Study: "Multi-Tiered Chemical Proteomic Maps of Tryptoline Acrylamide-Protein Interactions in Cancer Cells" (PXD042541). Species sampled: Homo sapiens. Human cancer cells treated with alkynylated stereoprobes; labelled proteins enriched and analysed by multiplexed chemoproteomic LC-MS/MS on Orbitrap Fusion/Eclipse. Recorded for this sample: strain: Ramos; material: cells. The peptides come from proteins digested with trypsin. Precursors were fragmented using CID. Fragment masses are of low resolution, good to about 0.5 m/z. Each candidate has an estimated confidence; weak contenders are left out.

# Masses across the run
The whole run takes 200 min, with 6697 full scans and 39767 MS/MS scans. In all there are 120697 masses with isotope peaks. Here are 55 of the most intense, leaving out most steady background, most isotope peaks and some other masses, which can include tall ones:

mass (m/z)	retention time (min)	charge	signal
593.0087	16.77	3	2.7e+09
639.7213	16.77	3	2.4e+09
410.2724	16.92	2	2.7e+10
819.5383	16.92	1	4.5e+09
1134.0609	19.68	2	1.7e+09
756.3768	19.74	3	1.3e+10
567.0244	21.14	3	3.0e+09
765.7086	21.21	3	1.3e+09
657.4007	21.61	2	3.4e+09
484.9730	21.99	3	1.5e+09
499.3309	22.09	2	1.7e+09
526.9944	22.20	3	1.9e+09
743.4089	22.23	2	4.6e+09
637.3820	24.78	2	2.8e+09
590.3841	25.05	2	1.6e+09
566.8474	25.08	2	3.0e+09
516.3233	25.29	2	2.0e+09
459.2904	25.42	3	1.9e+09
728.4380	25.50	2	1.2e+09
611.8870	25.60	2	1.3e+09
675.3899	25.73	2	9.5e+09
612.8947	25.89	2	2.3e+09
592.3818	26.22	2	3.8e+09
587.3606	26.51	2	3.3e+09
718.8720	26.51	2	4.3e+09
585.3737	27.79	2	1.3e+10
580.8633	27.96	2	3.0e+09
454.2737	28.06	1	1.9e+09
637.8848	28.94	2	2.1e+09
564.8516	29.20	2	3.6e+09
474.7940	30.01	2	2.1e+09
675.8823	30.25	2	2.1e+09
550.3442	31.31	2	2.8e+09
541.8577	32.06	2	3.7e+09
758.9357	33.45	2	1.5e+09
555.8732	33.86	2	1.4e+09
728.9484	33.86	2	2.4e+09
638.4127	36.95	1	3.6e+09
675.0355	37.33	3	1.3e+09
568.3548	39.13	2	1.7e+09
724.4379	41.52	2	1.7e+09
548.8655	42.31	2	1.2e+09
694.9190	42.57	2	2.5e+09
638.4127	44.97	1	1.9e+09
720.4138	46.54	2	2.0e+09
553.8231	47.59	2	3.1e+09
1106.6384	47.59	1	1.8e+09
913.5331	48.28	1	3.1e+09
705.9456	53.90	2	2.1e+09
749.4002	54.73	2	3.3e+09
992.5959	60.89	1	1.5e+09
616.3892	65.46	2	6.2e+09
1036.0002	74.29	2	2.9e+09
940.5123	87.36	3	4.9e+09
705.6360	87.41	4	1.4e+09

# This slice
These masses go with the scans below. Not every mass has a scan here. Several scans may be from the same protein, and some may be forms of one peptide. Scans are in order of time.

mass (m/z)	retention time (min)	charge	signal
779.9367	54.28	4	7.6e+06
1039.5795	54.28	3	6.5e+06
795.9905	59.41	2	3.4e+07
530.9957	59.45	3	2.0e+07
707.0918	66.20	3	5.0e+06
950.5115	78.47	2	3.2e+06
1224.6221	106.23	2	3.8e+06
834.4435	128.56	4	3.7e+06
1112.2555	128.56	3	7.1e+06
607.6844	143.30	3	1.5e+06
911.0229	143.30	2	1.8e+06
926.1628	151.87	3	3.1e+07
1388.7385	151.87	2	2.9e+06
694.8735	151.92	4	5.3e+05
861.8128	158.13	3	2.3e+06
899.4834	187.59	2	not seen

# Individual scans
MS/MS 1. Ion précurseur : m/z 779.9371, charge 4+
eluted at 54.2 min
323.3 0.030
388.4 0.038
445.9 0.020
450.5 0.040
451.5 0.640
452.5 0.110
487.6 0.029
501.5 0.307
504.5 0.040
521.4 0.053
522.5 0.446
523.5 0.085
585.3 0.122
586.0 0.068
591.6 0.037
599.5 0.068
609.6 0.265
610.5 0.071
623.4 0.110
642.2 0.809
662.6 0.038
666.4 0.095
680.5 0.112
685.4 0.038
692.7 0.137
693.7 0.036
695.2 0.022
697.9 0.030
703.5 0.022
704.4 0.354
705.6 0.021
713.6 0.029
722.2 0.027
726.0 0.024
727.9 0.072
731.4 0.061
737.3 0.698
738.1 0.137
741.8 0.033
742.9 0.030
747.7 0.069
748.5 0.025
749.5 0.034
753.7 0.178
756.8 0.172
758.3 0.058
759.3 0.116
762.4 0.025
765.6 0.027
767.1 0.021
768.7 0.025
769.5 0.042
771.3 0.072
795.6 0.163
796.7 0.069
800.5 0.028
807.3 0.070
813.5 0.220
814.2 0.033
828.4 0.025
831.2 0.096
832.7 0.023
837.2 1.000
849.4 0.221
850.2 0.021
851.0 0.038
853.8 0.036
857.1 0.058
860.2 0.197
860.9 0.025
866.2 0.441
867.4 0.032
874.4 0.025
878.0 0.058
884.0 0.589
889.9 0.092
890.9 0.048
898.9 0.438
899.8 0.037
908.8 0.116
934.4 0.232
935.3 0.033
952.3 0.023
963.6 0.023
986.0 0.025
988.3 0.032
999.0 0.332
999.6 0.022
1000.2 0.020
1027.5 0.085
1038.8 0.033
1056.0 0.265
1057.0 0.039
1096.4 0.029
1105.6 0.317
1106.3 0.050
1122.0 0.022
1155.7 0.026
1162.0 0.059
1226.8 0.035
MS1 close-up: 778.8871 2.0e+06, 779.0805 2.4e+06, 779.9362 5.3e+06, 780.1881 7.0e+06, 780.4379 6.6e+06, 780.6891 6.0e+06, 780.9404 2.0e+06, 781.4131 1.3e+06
Annotated peaks: y1 (451.5), y2 (522.5), y3 (609.6), y4 (680.5), y5 (795.6), y6 (908.8), b7 2+ (501.5), b10 2+ (642.2), b11 2+ (692.7), b12 2+ (756.8), b14 2+ (849.4), b15 2+ (898.9), b16 2+ (934.4), b17 2+ (999.0), b18 2+ (1027.5), b19 2+ (1056.0), b20 2+ (1105.6), y1 isotope (452.5), y2 isotope (523.5), y3 isotope (610.5), y5 isotope (796.7)
Top hit: (tmtpro)-SPRPTSAPAITQGQVAEGGVLDASAK(tmtpro), 99%

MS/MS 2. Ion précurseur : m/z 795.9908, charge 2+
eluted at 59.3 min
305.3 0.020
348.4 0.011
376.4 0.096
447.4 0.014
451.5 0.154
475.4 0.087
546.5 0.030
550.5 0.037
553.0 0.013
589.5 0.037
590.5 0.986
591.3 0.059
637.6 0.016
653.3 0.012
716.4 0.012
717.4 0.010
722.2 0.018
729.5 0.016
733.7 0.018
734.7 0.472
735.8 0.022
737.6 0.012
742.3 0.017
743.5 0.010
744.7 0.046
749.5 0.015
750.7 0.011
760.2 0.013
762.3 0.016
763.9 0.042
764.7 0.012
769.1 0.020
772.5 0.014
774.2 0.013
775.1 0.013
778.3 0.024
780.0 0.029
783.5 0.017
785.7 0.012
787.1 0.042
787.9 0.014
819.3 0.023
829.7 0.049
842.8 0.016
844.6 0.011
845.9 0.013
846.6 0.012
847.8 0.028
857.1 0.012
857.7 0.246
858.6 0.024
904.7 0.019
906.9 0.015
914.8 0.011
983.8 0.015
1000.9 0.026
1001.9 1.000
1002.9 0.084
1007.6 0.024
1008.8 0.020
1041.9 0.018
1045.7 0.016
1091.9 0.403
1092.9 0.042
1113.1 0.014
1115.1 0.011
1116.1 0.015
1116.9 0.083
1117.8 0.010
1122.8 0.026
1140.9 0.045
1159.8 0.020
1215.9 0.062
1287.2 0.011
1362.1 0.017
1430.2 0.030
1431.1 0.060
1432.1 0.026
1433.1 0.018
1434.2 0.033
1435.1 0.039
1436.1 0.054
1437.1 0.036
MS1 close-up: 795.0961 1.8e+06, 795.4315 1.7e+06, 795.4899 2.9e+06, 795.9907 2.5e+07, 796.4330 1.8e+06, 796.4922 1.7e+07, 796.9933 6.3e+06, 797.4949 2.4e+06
Annotated peaks: y1 (451.5), y2 (550.5), y4 (734.7), y5 (847.8), y7 (1001.9), y8 (1116.9), y9 (1215.9), b1 (376.4), b2 (475.4), b3 (590.5), b5 (744.7), b6 (857.7), b9 (1140.9), b9-H2O (1122.8), precursor-H2O 2+ (787.1), b3 isotope (591.3), y4 isotope (735.8), b6 isotope (858.6), y7 isotope (1002.9), y8 isotope (1117.8)
Top hit: (tmtpro)-AVDPGLPSVK(tmtpro), 99%

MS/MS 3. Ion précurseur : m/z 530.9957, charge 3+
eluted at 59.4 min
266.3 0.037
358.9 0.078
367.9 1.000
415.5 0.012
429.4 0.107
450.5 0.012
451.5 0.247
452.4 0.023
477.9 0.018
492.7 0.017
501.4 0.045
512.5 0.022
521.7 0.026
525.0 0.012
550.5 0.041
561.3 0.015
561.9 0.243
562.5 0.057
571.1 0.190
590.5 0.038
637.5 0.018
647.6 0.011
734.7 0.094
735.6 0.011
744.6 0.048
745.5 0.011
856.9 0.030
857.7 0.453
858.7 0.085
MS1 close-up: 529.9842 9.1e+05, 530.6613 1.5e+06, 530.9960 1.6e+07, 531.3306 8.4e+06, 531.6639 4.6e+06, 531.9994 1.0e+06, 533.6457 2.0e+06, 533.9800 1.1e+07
The same neutral mass as scan 2, at another charge and at about the same time. The peaks in common include that scan's b3, b5, b6, y1, y2 and y4.
Annotated peaks: y1 (451.5), y2 (550.5), y3 (637.5), y4 (734.7), y4 2+ (367.9), y7 2+ (501.4), b3 (590.5), b5 (744.6), b6 (857.7), b6 2+ (429.4), b8 2+ (521.7), b9 2+ (571.1), b8-H2O 2+ (512.5), b9-H2O 2+ (561.9), y1 isotope (452.4), y4 isotope (735.6), b5 isotope (745.5), b6 isotope (858.7)
Top hit: (tmtpro)-AVDPGLPSVK(tmtpro), 99%

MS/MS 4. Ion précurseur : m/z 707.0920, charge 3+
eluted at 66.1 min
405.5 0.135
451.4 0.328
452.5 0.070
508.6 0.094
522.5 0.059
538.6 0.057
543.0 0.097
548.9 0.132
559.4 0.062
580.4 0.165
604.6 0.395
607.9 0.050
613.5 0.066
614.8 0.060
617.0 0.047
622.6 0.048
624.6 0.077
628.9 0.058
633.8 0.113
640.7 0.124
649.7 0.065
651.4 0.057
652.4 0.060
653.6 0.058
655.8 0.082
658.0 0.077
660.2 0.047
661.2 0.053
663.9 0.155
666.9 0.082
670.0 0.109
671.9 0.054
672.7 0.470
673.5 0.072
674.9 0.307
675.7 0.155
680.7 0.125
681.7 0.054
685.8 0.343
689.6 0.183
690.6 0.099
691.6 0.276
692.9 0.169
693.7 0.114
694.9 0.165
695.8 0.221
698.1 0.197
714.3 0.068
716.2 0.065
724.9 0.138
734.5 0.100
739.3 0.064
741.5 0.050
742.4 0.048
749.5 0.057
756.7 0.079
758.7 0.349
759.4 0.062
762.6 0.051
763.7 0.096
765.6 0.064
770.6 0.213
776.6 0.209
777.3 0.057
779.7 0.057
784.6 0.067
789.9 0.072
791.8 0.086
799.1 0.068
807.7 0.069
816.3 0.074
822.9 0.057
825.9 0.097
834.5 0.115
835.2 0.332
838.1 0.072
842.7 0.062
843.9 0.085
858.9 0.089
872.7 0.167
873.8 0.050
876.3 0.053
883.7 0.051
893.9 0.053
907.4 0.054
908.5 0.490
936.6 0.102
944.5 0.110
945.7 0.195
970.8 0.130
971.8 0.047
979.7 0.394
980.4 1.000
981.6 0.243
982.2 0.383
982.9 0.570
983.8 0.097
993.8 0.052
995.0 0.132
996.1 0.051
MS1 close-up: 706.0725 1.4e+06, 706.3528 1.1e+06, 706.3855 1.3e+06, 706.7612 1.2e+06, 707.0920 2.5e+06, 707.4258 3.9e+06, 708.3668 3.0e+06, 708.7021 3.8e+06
Annotated peaks: y1 (451.4), y2 (580.4), y6 2+ (672.7), y8 2+ (758.7), y10 2+ (872.7), b3 (604.6), b5 (776.6), b7 2+ (640.7), b9 2+ (770.6), b10 2+ (835.2), y1 isotope (452.5)
Top hit: (tmtpro)-ALDGDK(tmtpro)AFLEK(tmtpro), 98%

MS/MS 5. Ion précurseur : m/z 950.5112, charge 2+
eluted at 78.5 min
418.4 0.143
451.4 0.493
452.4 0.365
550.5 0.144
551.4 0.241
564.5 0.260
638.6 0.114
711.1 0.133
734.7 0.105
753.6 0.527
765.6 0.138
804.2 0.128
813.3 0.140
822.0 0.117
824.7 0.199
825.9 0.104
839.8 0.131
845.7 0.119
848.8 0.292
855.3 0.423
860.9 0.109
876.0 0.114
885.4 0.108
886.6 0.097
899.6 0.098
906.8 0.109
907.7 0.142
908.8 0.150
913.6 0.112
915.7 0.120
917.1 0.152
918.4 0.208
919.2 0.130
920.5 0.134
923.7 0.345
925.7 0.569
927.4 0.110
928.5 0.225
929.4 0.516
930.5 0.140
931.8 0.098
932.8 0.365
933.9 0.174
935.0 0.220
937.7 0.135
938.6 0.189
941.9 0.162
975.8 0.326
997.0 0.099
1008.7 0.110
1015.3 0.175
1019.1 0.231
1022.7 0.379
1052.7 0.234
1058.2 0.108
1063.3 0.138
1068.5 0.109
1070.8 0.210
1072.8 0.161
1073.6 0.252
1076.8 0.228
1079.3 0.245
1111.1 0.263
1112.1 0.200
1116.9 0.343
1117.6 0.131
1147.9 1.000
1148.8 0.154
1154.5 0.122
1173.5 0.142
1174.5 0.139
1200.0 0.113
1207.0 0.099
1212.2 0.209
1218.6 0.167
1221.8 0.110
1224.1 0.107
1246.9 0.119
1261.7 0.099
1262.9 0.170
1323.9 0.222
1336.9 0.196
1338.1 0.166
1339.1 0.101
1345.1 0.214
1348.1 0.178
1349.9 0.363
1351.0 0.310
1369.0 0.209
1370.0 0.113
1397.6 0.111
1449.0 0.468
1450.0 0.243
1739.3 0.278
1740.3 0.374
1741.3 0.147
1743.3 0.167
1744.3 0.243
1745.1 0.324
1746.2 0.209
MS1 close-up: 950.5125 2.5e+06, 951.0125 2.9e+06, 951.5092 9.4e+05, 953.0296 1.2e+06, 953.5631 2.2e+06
Annotated peaks: y3 (451.4), y4 (550.5), y8 (975.8), y9 (1076.8), y10 (1147.9), y11 (1262.9), y12 (1349.9), y13 (1449.0), b2 (551.4), b3 (638.6), b4 (753.6), b5 (824.7), b6 (925.7), b7 (1022.7), b9 (1221.8), b6-H2O (907.7), precursor-H2O 2+ (941.9), y10 isotope (1148.8)
Top hit: (tmtpro)-FVSDATPQAEVYLR, 99%

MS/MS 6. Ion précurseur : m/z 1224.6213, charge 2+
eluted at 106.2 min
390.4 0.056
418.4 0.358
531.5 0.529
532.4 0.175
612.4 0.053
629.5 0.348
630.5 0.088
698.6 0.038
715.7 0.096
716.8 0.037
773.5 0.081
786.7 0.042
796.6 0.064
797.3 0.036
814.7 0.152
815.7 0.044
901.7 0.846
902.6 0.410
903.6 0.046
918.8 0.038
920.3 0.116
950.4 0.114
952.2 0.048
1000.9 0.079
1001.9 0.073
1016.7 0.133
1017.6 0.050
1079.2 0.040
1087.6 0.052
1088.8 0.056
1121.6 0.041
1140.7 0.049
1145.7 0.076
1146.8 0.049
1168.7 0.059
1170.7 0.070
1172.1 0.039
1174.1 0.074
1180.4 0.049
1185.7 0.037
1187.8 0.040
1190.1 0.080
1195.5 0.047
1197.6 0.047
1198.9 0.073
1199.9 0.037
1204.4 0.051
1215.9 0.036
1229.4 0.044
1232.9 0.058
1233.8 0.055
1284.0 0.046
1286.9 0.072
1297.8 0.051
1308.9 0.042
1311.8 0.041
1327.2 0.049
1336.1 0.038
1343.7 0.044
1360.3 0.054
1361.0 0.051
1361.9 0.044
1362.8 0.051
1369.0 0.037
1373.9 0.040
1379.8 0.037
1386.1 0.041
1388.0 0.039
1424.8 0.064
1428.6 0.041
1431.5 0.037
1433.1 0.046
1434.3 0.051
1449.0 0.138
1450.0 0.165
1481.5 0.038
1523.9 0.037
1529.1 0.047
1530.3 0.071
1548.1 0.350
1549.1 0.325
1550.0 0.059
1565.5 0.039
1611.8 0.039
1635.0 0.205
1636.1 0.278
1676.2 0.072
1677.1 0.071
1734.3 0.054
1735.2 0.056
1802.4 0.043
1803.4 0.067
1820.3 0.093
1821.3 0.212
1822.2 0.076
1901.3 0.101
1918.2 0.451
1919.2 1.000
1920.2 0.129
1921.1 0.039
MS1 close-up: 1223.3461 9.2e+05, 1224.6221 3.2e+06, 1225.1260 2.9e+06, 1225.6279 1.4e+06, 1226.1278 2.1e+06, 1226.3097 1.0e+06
Annotated peaks: y5 (629.5), y7 (773.5), y9 (901.7), y10 (1016.7), y11 (1145.7), y12 (1232.9), y14 (1449.0), y15 (1635.0), y17 (1821.3), y18 (1918.2), b1 (418.4), b2 (531.5), b4 (715.7), b5 (814.7), b6 (1000.9), b10 (1433.1), b11 (1548.1), b13 (1676.2), b15 (1820.3), y5-NH3 (612.4), b5-H2O (796.6), b8-H2O (1198.9), a1 (390.4), a5 (786.7), y5 isotope (630.5), b5 isotope (815.7), y9 isotope (902.6), y10 isotope (1017.6), y11 isotope (1146.8), b8-H2O isotope (1199.9), y12 isotope (1233.8), b11 isotope (1549.1), b13 isotope (1677.1), y17 isotope (1822.2)
Top hit: (tmtpro)-LLPSVWSESEDGAGSPPPYR, 99%

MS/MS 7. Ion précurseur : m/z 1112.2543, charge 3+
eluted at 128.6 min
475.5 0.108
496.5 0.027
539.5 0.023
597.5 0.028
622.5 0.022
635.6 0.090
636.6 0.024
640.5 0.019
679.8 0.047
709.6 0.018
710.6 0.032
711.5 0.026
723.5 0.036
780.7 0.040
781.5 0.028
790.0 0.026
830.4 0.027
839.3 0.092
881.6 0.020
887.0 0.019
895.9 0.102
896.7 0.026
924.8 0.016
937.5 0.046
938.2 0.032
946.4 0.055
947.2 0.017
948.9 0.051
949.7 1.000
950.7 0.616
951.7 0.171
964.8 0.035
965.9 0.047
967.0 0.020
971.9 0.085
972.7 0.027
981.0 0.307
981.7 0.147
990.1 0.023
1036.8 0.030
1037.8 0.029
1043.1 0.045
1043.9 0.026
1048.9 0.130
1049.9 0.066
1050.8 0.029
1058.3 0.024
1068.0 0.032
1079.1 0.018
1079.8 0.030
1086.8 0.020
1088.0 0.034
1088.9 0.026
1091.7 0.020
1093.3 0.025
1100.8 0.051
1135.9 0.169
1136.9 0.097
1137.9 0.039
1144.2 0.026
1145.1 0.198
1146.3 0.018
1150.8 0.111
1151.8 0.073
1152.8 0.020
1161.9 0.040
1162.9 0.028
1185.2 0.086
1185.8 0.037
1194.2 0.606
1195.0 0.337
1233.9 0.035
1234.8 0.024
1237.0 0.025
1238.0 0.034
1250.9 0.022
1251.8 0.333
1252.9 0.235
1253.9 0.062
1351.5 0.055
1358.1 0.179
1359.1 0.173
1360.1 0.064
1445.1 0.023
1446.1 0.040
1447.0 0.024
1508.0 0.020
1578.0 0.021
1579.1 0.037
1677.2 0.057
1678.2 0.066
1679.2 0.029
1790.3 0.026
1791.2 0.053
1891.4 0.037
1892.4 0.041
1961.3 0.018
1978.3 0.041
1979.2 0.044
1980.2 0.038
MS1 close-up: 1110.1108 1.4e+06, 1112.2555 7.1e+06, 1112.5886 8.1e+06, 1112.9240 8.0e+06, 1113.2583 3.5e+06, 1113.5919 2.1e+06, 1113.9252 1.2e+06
Annotated peaks: y3 (635.6), y6 (949.7), y6 2+ (475.5), y7 (1048.9), y8 (1161.9), y10 (1358.1), y11 (1445.1), y16 2+ (965.9), y19 2+ (1093.3), y21 2+ (1250.9), b6 (964.8), b7 (1150.8), b8 (1251.8), b12 (1578.0), b13 (1677.2), b13 2+ (839.3), b14 (1790.3), b14 2+ (895.9), y3 isotope (636.6), y6 isotope (950.7), y7 isotope (1049.9), b7 isotope (1151.8), y8 isotope (1162.9), b8 isotope (1252.9), y10 isotope (1359.1), b13 isotope (1678.2)
Top hit: (tmtpro)-ADTQDEWTPGTAVLTSPVLVPGC(cam)PSK(tmtpro), 99%

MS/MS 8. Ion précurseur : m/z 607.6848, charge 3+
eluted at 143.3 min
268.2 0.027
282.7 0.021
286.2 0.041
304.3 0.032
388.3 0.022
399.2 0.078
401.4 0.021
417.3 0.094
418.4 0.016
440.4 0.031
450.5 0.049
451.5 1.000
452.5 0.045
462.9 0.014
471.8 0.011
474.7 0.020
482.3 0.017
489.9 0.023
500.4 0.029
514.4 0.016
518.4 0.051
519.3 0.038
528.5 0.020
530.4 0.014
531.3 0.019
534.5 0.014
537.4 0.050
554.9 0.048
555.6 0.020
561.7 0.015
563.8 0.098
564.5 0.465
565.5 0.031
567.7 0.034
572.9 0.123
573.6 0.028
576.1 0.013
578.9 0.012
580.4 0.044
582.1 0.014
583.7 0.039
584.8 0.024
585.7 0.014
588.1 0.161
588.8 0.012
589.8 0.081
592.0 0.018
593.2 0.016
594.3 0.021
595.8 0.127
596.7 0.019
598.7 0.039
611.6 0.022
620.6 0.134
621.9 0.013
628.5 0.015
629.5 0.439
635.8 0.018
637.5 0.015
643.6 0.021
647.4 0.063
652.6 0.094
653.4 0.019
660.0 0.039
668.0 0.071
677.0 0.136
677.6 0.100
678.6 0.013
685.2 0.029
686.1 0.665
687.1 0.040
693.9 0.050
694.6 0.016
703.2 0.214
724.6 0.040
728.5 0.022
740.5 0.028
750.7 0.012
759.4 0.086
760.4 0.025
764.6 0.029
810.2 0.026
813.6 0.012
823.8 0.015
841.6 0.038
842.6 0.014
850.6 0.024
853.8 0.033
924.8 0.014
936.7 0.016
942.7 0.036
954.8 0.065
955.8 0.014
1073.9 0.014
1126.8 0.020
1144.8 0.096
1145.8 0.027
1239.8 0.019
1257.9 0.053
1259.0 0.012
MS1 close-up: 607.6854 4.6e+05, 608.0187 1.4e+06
Annotated peaks: y1 (451.5), y2 (564.5), y3 (677.6), y5 2+ (440.4), y6 2+ (489.9), y8 2+ (588.1), y9 2+ (652.6), y10 2+ (703.2), y11 2+ (759.4), y12 2+ (810.2), y13 2+ (853.8), b3 (304.3), b4 (417.3), b5 (518.4), b6 (647.4), b9 (942.7), b10 2+ (537.4), b11 (1144.8), b11 2+ (572.9), b12 2+ (629.5), b13 2+ (686.1), b3-H2O (286.2), b5-H2O (500.4), b12-H2O 2+ (620.6), b13-H2O 2+ (677.0), b4 isotope (418.4), y1 isotope (452.5), y2 isotope (565.5), y3 isotope (678.6), b11 isotope (1145.8)
Top hit: DSTLTEPVVMALLK(tmtpro), 99%

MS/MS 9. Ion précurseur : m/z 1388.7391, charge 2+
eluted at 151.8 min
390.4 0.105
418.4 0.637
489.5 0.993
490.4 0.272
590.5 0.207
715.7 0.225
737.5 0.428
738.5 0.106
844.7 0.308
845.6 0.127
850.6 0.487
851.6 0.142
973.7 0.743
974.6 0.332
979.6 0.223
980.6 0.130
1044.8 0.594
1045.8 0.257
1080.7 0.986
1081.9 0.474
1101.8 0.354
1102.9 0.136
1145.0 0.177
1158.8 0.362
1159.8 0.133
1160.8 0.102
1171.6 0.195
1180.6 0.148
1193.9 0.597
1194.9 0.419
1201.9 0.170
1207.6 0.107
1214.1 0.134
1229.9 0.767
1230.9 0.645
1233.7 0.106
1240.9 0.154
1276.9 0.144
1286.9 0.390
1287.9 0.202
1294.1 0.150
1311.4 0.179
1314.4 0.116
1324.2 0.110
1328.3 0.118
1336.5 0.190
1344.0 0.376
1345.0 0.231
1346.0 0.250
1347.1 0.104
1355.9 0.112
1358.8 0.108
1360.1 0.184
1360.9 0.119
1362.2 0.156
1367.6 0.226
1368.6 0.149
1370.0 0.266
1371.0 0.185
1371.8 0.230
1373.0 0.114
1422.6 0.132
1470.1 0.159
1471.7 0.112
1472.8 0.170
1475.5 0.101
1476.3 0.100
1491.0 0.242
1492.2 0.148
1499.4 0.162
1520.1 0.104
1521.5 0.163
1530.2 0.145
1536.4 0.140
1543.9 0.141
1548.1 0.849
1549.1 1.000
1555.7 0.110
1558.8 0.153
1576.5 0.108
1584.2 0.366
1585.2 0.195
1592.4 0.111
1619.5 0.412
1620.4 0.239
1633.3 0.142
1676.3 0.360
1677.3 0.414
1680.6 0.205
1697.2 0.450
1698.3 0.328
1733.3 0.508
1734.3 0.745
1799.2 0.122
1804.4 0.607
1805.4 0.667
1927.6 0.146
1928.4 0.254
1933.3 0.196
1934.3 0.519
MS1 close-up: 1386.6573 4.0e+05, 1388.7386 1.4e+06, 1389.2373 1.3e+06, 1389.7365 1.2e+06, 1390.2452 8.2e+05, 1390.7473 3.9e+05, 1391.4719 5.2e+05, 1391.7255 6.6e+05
Annotated peaks: y6 (590.5), y7 (737.5), y8 (850.6), y9 (979.6), y10 (1080.7), y11 (1193.9), y14 (1491.0), y15 (1548.1), y17 (1676.3), y18 (1733.3), y19 (1804.4), y20 (1933.3), y23 2+ (1145.0), y24 2+ (1180.6), b1 (418.4), b2 (489.5), b4 (715.7), b5 (844.7), b6 (973.7), b7 (1044.8), b8 (1101.8), b9 (1158.8), b10 (1229.9), b11 (1286.9), b14 (1584.2), b15 (1697.2), b12-H2O (1370.0), a10 (1201.9), y4 or a1 (390.4), b2 isotope (490.4), y7 isotope (738.5), b5 isotope (845.6), y8 isotope (851.6), b6 isotope (974.6), y9 isotope (980.6), b7 isotope (1045.8), y10 isotope (1081.9), b8 isotope (1102.9), b9 isotope (1159.8), y11 isotope (1194.9), b10 isotope (1230.9), b11 isotope (1287.9), b12-H2O isotope (1371.0), y15 isotope (1549.1), b14 isotope (1585.2), y17 isotope (1677.3), b15 isotope (1698.3), y19 isotope (1805.4)
Top hit: (tmtpro)-LAPEEEAGGAGTPVITEIFSLGGTR, 99%

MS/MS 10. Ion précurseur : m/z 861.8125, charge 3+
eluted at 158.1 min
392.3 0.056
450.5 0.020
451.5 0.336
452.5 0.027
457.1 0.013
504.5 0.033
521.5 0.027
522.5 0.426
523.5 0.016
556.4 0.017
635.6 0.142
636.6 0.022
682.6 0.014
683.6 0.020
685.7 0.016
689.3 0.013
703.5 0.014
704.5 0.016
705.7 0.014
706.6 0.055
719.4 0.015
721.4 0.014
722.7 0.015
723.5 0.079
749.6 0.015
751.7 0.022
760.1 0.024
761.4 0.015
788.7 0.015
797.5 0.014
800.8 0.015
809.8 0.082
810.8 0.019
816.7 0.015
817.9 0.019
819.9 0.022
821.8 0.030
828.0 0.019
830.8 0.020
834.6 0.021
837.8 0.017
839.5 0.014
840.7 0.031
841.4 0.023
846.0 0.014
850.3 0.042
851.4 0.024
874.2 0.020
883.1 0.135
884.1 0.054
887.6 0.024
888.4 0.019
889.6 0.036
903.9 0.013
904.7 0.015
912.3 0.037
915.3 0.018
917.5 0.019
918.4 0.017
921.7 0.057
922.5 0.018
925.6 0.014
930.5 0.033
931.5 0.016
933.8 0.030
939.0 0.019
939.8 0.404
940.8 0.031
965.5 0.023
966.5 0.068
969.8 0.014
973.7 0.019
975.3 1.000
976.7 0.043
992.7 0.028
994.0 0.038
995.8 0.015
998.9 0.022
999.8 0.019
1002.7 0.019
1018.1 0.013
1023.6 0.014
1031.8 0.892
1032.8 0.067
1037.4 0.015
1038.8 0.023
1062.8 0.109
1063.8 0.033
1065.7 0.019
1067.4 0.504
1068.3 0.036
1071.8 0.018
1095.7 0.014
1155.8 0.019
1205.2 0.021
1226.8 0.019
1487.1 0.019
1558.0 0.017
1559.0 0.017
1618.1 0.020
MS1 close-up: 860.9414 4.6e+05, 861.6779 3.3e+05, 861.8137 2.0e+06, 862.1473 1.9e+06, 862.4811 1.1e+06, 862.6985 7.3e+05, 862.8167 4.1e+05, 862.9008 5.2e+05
Annotated peaks: y1 (451.5), y2 (522.5), y3 (635.6), y4 (706.6), b1 (392.3), b4 (723.5), b7 (1062.8), b11 2+ (760.1), b12 2+ (809.8), b14 2+ (939.8), b15 2+ (975.3), b16 2+ (1031.8), b17 2+ (1067.4), y2-H2O (504.5), y1 isotope (452.5), y2 isotope (523.5), y3 isotope (636.6), b7 isotope (1063.8)
Top hit: (tmtpro)-SPSFPLEPDDEVFLAIAK(tmtpro), 99%

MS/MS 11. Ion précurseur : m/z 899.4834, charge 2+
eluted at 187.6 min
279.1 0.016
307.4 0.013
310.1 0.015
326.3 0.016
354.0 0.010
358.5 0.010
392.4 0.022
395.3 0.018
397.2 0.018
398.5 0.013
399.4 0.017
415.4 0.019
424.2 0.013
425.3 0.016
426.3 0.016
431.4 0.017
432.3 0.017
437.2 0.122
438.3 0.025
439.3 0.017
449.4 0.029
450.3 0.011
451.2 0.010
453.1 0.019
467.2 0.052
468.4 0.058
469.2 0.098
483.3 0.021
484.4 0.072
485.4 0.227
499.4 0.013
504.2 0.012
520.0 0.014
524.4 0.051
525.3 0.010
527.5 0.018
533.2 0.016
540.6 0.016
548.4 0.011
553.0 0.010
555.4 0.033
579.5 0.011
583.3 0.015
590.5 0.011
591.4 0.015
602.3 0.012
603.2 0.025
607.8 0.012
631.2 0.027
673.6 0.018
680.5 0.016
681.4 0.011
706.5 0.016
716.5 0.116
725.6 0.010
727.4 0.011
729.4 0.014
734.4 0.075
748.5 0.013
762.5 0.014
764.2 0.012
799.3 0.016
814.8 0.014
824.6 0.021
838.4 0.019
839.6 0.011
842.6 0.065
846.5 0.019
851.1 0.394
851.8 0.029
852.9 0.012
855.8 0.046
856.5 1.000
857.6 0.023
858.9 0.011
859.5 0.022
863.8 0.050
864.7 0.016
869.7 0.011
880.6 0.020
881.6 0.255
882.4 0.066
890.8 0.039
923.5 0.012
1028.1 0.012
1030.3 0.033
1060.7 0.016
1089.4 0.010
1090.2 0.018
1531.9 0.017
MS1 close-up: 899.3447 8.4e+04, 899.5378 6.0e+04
Annotated peaks: none made
Top hit: no confident match

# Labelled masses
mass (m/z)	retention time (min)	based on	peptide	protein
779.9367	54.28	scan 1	(tmtpro)-SPRPTSAPAITQGQVAEGGVLDASAK(tmtpro)	EPB41
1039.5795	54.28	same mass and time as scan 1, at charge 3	(tmtpro)-SPRPTSAPAITQGQVAEGGVLDASAK(tmtpro)	EPB41
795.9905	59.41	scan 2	(tmtpro)-AVDPGLPSVK(tmtpro)	MBD1
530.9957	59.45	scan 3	(tmtpro)-AVDPGLPSVK(tmtpro)	MBD1
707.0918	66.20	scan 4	(tmtpro)-ALDGDK(tmtpro)AFLEK(tmtpro)	QSOX2
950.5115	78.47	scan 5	(tmtpro)-FVSDATPQAEVYLR	TBC1D7
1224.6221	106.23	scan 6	(tmtpro)-LLPSVWSESEDGAGSPPPYR	MBD1
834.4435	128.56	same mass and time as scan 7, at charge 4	(tmtpro)-ADTQDEWTPGTAVLTSPVLVPGC(cam)PSK(tmtpro)	MBD1
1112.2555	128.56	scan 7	(tmtpro)-ADTQDEWTPGTAVLTSPVLVPGC(cam)PSK(tmtpro)	MBD1
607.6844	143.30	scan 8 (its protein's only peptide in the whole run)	DSTLTEPVVMALLK(tmtpro)	PPP2R5C (rests on one peptide)
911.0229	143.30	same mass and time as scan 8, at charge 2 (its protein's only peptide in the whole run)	DSTLTEPVVMALLK(tmtpro)	PPP2R5C (rests on one peptide)
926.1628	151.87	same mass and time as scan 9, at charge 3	(tmtpro)-LAPEEEAGGAGTPVITEIFSLGGTR	MBD1
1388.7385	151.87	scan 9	(tmtpro)-LAPEEEAGGAGTPVITEIFSLGGTR	MBD1
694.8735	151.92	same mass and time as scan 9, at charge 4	(tmtpro)-LAPEEEAGGAGTPVITEIFSLGGTR	MBD1
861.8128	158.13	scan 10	(tmtpro)-SPSFPLEPDDEVFLAIAK(tmtpro)	TBC1D7
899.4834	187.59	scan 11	unknown	-

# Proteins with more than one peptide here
- Scans 2, 3, 6, 7 and 9: 4 peptides of Methyl-CpG-binding domain protein 1 (MBD1, Q9UIS9). These scans cover residues 385-404, 503-538 and 559-583 of its 605 residues.
- Scans 5 and 10: 2 peptides of TBC1 domain family member 7 (TBC1D7, Q9P0N9). These scans cover residues 97-110 and 122-139 of its 293 residues.